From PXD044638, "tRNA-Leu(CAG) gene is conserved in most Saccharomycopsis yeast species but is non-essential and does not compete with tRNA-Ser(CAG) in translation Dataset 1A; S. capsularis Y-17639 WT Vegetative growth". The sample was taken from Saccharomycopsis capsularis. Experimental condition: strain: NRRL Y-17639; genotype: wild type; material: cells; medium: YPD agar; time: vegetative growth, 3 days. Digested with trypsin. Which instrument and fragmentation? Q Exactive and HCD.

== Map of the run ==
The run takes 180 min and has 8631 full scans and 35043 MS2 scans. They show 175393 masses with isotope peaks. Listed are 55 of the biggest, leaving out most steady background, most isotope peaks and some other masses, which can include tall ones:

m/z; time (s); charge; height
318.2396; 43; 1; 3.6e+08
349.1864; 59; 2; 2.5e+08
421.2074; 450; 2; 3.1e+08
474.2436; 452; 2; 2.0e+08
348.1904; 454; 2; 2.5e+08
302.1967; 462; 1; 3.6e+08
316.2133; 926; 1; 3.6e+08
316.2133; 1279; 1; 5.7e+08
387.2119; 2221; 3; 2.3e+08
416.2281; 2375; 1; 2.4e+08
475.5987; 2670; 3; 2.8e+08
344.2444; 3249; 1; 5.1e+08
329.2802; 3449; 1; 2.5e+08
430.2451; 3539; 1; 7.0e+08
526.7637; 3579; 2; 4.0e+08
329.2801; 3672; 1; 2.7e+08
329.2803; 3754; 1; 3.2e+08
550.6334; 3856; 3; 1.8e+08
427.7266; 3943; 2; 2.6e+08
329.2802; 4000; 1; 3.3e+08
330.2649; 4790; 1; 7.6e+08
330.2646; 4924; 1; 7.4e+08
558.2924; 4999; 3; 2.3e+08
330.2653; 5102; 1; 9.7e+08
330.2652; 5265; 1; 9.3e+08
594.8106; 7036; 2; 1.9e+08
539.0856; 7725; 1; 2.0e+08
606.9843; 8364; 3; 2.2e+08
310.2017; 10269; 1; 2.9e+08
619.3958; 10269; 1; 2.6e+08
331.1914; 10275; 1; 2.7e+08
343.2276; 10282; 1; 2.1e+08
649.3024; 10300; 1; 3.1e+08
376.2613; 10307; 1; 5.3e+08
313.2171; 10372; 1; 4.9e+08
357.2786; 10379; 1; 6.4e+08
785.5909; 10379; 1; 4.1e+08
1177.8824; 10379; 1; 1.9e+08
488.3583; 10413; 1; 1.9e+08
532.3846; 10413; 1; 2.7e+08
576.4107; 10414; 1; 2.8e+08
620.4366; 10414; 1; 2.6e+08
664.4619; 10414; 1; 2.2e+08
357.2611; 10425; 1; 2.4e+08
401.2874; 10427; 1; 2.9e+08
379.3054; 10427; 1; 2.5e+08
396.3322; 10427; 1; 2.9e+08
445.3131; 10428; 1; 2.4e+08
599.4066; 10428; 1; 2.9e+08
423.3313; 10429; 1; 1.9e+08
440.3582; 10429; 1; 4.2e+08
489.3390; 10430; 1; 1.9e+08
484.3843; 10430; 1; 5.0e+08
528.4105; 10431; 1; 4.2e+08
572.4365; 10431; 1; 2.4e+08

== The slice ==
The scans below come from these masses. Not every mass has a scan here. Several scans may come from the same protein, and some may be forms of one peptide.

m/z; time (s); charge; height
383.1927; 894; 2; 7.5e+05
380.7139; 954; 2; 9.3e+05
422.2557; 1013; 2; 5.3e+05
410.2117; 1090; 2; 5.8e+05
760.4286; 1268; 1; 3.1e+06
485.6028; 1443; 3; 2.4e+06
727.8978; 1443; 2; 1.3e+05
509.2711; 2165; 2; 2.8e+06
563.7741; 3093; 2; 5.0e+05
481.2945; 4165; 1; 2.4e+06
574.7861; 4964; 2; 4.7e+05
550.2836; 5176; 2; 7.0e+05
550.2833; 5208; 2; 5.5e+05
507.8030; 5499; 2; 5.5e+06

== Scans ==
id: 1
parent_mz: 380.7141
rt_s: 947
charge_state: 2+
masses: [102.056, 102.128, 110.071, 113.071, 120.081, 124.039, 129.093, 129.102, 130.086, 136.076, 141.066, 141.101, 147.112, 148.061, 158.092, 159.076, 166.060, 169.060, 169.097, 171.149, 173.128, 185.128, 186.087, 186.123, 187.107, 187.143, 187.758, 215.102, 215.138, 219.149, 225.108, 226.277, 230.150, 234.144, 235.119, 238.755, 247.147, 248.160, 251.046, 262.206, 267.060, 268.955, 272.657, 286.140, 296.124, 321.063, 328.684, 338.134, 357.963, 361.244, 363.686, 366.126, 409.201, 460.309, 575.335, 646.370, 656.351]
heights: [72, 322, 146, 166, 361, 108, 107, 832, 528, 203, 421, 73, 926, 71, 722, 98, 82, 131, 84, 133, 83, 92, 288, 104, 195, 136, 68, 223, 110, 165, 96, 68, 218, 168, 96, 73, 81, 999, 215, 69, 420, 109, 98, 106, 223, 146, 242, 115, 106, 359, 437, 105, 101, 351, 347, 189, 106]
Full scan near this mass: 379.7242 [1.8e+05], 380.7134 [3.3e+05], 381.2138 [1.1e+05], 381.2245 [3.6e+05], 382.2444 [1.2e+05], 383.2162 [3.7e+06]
Leading candidate: NADVLTK
Chance of being right: 98%
Alternative assignments: none
Ion assignments:
129.102: y(1)-H2O
130.086: y(1)-NH3
147.112: y(1)
158.092: a(2)
169.060: b(2)-NH3
186.087: b(2)
230.150: y(2)-H2O
248.160: y(2)
286.140: internal ADV
361.244: y(3)
460.309: y(4)
575.335: y(5)
646.370: y(6)

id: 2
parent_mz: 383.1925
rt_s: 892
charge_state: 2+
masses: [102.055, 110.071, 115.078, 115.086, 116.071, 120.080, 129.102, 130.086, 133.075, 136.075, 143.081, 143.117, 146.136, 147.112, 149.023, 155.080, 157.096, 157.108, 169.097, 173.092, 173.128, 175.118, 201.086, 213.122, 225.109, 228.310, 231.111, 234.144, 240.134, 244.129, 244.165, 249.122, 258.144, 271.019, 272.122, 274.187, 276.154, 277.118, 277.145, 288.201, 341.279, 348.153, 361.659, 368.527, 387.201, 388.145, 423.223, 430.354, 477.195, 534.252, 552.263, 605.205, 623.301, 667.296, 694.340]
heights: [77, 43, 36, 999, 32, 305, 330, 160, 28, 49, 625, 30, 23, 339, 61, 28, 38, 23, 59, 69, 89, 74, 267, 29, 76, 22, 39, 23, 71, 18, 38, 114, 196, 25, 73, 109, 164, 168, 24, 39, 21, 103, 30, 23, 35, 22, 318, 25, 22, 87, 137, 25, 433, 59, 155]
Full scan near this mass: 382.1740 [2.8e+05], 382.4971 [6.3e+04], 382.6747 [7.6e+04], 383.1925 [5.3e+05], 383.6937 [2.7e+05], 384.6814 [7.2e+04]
Leading candidate: AAAEFEK
Chance of being right: 99%
Alternative assignments: none
Ion assignments:
102.055: immonium E
115.086: a(2)
120.080: immonium F
129.102: y(1)-H2O
130.086: y(1)-NH3
143.081: b(2)
147.112: y(1)
173.092: internal AE-CO
201.086: internal AE
249.122: internal EF-CO
258.144: y(2)-H2O
272.122: internal AAE
276.154: y(2)
277.118: internal EF
348.153: internal AEF
423.223: y(3)
477.195: internal AEFE
534.252: y(4)-H2O
552.263: y(4)
623.301: y(5)
694.340: y(6)

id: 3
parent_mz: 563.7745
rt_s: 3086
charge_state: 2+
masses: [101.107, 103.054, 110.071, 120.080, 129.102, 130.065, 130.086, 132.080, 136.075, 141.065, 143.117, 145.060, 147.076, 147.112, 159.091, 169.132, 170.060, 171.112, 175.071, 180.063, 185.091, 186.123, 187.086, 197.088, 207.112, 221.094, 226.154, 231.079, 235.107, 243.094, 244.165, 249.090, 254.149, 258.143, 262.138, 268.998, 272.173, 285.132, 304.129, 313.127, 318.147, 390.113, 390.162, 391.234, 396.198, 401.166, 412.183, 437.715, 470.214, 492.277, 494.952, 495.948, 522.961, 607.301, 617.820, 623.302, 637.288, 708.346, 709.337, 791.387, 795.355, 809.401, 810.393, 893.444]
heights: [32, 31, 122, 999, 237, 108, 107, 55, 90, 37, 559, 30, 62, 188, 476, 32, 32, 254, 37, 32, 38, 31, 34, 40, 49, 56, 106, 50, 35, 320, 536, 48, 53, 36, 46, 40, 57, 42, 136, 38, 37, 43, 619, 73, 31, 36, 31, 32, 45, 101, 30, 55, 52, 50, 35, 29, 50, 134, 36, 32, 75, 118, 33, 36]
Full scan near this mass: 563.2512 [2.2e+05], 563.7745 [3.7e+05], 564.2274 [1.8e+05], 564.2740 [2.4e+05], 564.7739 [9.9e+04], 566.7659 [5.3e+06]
Leading candidate: GIM(+15.99)TTDTFPK
Chance of being right: 99%
Alternative assignments: none
Ion assignments:
101.107: immonium K
120.080: immonium F
129.102: y(1)-H2O
130.086: y(1)-NH3
143.117: a(2)
147.112: y(1)
171.112: b(2)
221.094: internal M(+15.99)T-CO
226.154: y(2)-H2O
231.079: internal M(+15.99)T-H2O
244.165: y(2)
249.090: internal M(+15.99)T
254.149: b(3)-CH4SO
318.147: b(3)
391.234: y(3)
396.198: y(7)-H2O++
470.214: y(8)-NH3++
492.277: y(4)
607.301: y(5)
708.346: y(6)
791.387: y(7)-H2O
809.401: y(7)

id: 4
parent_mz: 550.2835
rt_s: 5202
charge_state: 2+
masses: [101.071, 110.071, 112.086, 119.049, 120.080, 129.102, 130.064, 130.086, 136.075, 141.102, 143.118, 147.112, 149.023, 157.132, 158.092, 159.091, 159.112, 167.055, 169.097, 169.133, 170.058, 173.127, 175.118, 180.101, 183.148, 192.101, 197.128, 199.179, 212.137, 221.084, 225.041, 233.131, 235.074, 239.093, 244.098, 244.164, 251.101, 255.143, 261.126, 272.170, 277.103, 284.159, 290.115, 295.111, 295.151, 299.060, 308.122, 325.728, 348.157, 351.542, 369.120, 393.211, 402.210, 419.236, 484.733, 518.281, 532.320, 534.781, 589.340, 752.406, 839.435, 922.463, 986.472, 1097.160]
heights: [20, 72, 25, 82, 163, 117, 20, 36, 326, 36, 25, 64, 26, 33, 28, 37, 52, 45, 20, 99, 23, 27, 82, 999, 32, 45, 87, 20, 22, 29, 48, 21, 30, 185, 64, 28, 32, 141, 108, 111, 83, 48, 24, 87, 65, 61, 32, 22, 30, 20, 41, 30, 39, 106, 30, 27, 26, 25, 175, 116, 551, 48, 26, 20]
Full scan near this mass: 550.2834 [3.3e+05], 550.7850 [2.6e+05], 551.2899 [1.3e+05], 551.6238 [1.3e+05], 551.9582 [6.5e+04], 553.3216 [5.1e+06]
Leading candidate: LM(+15.99)SYGLFPR
Chance of being right: 99%
Alternative assignments: none
Ion assignments:
112.086: immonium R-NH3
120.080: immonium F
136.075: immonium Y
158.092: y(1)-NH3
175.118: y(1)
197.128: b(2)-CH4SO
233.131: a(2)
235.074: internal M(+15.99)S
251.101: internal SY
255.143: y(2)-NH3
261.126: b(2)
272.170: y(2)
284.159: b(3)-CH4SO
308.122: internal SYG
348.157: b(3)
402.210: y(3)-NH3
419.236: y(3)
484.733: y(8)-H2O++
518.281: p-CH4SO++
532.320: y(4)
589.340: y(5)
752.406: y(6)
839.435: y(7)
986.472: y(8)

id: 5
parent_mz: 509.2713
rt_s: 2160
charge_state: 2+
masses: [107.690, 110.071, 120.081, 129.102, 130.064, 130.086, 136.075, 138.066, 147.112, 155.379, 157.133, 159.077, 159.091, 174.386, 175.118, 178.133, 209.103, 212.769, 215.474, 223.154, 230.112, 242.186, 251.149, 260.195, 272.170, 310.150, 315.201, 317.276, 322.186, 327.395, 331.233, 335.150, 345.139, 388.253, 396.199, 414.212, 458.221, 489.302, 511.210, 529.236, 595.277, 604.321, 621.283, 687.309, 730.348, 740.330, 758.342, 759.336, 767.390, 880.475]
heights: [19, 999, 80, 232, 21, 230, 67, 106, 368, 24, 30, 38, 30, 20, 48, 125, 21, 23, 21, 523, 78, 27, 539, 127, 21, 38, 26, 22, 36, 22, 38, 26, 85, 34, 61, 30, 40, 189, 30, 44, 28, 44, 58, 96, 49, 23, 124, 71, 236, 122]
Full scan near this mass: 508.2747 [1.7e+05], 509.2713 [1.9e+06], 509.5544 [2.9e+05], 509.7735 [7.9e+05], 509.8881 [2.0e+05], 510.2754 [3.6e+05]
Leading candidate: no peptide assigned

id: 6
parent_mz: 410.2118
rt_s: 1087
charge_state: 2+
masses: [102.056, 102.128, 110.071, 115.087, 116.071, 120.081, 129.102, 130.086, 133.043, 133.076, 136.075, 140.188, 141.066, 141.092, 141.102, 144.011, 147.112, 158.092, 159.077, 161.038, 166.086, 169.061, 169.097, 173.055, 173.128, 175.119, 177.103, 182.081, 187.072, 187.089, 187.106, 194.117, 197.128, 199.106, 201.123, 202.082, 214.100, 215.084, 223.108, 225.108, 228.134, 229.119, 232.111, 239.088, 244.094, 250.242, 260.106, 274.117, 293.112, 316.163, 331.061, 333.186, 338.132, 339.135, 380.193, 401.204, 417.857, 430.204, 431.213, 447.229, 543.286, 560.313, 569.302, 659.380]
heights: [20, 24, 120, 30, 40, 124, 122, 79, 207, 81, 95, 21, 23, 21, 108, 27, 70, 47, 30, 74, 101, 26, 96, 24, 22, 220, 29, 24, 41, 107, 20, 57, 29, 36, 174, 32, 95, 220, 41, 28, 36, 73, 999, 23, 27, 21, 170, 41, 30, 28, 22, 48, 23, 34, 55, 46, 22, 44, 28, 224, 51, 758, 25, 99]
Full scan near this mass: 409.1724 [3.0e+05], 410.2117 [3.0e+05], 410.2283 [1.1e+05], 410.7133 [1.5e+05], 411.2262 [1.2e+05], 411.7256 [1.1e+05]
Leading candidate: C(+57.02)VLNSAR
Chance of being right: 98%
Alternative assignments: none
Ion assignments:
133.043: a(1)
141.066: internal SA-H2O
158.092: y(1)-NH3
159.077: internal SA
175.119: y(1)
202.082: internal NS
228.134: internal LN
232.111: a(2)
260.106: b(2)
316.163: y(3)-NH3
333.186: y(3)
401.204: p-H2O++
430.204: y(4)-NH3
447.229: y(4)
543.286: y(5)-NH3
560.313: y(5)
659.380: y(6)

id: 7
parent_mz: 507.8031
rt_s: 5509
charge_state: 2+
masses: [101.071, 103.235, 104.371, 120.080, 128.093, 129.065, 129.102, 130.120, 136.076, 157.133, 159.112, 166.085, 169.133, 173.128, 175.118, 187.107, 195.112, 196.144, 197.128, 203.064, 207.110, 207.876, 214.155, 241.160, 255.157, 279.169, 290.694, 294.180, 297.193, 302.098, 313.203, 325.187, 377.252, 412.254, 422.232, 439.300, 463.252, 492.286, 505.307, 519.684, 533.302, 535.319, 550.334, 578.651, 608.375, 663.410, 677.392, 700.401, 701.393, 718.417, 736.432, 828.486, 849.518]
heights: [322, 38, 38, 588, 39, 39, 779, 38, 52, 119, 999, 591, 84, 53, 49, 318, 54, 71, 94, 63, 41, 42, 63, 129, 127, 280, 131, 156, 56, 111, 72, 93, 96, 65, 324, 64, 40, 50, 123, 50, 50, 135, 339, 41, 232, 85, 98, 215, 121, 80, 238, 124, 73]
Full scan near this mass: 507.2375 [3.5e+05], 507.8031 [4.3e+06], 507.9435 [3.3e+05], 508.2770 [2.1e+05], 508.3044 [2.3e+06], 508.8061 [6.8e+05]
Leading candidate: SVKPPVQLF
Chance of being right: 99%
Alternative assignments: none
Ion assignments:
101.071: immonium Q
120.080: immonium F
159.112: a(2)
166.085: y(1)
169.133: internal PV-CO
187.107: b(2)
195.112: internal PP
197.128: internal PV
255.157: b(5)++
279.169: y(2)
294.180: internal PPV
297.193: b(3)-H2O
325.187: internal PVQ
412.254: b(4)
535.319: internal PPVQL
608.375: b(6)
700.401: y(6)
718.417: b(7)-H2O
736.432: b(7)
849.518: b(8)

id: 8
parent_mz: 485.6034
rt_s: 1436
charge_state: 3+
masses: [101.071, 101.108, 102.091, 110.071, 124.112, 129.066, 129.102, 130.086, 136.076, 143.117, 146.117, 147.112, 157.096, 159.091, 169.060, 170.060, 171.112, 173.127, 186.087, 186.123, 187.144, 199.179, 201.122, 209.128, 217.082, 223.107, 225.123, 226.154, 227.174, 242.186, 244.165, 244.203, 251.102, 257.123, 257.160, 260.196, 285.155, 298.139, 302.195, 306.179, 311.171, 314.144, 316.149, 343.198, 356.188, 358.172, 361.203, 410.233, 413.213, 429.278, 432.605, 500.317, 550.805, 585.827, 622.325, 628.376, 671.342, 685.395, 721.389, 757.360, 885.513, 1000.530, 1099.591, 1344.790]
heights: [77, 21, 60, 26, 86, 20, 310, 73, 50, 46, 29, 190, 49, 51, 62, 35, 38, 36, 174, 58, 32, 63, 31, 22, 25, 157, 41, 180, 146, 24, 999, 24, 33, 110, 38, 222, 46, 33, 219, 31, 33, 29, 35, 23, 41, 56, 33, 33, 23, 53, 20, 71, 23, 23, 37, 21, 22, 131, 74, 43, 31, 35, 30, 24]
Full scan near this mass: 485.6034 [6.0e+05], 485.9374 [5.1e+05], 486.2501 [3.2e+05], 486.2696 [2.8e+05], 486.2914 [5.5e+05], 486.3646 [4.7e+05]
Leading candidate: VGQAVDTVGQAGKPK
Chance of being right: 99%
Alternative assignments: none
Ion assignments:
101.071: immonium Q
101.108: immonium K
129.066: internal AG
129.102: a(2)
130.086: y(1)-NH3
143.117: internal AV-CO
147.112: y(1)
157.096: b(2)
171.112: internal AV
173.127: internal TV-CO
186.087: internal GQ
186.123: internal GK
201.122: internal TV
217.082: internal DT
226.154: y(2)-H2O
244.165: y(2)
257.123: internal GQA
257.160: a(3)
285.155: b(3)
298.139: internal VDT-H2O
306.179: y(6)-NH3++
314.144: internal GQAG
316.149: internal VDT
343.198: y(7)++
356.188: b(4)
429.278: y(4)
500.317: y(5)
585.827: y(12)++
628.376: y(6)
671.342: b(7)
685.395: y(7)
885.513: y(9)
1000.530: y(10)
1099.591: y(11)

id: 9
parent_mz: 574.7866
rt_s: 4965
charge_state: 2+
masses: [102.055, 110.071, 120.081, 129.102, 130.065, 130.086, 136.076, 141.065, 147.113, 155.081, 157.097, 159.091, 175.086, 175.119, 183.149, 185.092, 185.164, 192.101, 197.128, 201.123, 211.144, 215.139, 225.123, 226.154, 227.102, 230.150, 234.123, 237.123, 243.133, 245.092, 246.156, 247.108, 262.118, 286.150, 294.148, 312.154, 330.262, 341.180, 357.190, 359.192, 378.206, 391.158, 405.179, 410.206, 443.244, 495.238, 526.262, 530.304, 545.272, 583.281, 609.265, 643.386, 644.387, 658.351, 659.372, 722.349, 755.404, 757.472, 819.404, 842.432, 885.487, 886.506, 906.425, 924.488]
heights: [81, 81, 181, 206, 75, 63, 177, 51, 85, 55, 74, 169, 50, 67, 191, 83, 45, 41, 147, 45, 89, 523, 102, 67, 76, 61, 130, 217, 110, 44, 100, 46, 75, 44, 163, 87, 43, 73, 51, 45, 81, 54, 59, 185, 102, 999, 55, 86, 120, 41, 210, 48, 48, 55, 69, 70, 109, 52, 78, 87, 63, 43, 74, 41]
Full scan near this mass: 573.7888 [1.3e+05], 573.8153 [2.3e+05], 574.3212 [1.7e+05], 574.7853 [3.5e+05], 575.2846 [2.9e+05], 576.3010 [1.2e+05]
Leading candidate: ELSPLWEM(+15.99)K
Chance of being right: 99%
Alternative assignments: none
Ion assignments:
102.055: a(1)
129.102: y(1)-H2O
130.086: y(1)-NH3
147.113: y(1)
159.091: immonium W
215.139: a(2)
225.123: b(2)-H2O
230.150: y(2)-CH4SO
243.133: b(2)
294.148: y(2)
312.154: b(3)-H2O
359.192: y(3)-CH4SO
378.206: y(6)-CH4SO++
405.179: y(3)-H2O
410.206: y(6)++
526.262: internal PLWE
545.272: y(4)-CH4SO
609.265: y(4)
658.351: y(5)-CH4SO
722.349: y(5)
755.404: y(6)-CH4SO
819.404: y(6)
842.432: y(7)-CH4SO
906.425: y(7)

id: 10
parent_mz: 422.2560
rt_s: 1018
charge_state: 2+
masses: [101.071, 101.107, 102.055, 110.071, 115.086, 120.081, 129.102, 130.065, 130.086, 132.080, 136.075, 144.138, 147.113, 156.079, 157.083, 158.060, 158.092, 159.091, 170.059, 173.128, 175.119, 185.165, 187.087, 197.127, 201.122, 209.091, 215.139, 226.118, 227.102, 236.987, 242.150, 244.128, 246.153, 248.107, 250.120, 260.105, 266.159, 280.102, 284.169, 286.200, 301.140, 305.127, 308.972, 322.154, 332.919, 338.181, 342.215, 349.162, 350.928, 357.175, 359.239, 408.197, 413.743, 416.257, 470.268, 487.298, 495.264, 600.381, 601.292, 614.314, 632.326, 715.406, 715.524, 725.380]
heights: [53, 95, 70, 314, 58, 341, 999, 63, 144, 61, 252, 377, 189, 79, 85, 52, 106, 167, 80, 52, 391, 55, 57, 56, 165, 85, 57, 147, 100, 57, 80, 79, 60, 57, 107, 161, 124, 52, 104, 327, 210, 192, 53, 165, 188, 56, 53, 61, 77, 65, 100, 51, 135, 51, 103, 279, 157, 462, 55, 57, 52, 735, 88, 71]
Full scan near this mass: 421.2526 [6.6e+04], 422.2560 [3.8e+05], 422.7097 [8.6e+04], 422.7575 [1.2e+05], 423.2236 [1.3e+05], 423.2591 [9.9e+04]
Leading candidate: KDLQLAR
Chance of being right: 35%
Alternative assignments: KDIQIAR (confidence 30%); KDIQLAR (confidence 30%)
Ion assignments (best match):
101.071: immonium Q
101.107: a(1)
158.092: y(1)-NH3
175.119: y(1)
226.118: b(2)-H2O
227.102: b(2)-NH3
244.128: b(2)
246.153: y(2)
342.215: y(3)-NH3
357.175: internal DLQ
359.239: y(3)
413.743: p-NH3++
470.268: y(4)-NH3
487.298: y(4)
600.381: y(5)
715.406: y(6)

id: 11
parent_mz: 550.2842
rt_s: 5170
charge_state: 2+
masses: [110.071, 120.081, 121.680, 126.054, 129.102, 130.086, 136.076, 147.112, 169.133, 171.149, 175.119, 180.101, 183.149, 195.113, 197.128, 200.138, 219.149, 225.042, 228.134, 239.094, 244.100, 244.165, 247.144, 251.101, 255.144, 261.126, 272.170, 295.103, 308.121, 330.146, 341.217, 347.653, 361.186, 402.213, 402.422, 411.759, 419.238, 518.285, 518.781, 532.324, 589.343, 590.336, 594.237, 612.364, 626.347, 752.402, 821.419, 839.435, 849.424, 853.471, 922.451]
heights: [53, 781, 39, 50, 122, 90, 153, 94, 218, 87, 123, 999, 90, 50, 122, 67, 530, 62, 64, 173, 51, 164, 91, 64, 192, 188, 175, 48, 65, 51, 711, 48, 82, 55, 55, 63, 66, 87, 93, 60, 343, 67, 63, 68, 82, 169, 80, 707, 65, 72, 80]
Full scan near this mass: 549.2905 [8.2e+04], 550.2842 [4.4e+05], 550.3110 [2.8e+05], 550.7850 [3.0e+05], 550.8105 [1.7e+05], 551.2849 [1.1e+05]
Same precursor as scan 4. Recurring here: scan 4's b(2), y(1), y(2), y(3), y(4), y(5), y(6) and y(7).
Leading candidate: LM(+15.99)SYGLFPR
Chance of being right: 99%
Alternative assignments: none
Ion assignments:
120.081: immonium F
136.076: immonium Y
175.119: y(1)
197.128: b(2)-CH4SO
255.144: y(2)-NH3
261.126: b(2)
272.170: y(2)
308.121: internal SYG
330.146: b(3)-H2O
402.213: y(3)-NH3
419.238: y(3)
518.285: p-CH4SO++
532.324: y(4)
589.343: y(5)
752.402: y(6)
821.419: y(7)-H2O
839.435: y(7)

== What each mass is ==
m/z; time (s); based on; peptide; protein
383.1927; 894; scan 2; AAAEFEK; Hsp90 cochaperone (A0AAV5QKT6)
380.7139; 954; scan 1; NADVLTK; Hsp90 cochaperone (A0AAV5QKT6)
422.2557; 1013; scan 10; KDLQLAR (I or L uncertain); Histone H3 (A0AAV5QP93)
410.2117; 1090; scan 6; C(+57.02)VLNSAR; Cysteine desulfurase, mitochondrial (A0AAV5QQF2)
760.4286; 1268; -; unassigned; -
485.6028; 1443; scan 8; VGQAVDTVGQAGKPK; 26S proteasome regulatory subunit RPN1 (A0AAV5QI99)
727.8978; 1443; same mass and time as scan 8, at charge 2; VGQAVDTVGQAGKPK; 26S proteasome regulatory subunit RPN1 (A0AAV5QI99)
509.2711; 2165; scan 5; unassigned; -
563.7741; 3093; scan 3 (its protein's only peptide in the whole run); GIM(+15.99)TTDTFPK; Arginine biosynthesis bifunctional protein ArgJ, mitochondrial (A0AAV5QPF2) (rests on one peptide)
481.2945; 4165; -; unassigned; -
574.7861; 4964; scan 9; ELSPLWEM(+15.99)K; Cysteine desulfurase, mitochondrial (A0AAV5QQF2)
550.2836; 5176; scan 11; LM(+15.99)SYGLFPR; Dihydroorotate dehydrogenase (quinone), mitochondrial (A0AAV5QNY5)
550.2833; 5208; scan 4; LM(+15.99)SYGLFPR; Dihydroorotate dehydrogenase (quinone), mitochondrial (A0AAV5QNY5)
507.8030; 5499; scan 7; SVKPPVQLF; ATP synthase subunit 5, mitochondrial (A0AAV5QLQ5)

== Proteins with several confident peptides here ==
- Scans 1 and 2: 2 peptides of Hsp90 cochaperone (DASC09_022800, A0AAV5QKT6, Saccharomycopsis crataegensis). These scans cover residues 283-289 and 349-355 of its 568 residues.
- Scans 6 and 9: 2 peptides of Cysteine desulfurase, mitochondrial (DASC09_043380, A0AAV5QQF2, Saccharomycopsis crataegensis). These scans cover residues 173-179 and 449-457 of its 471 residues.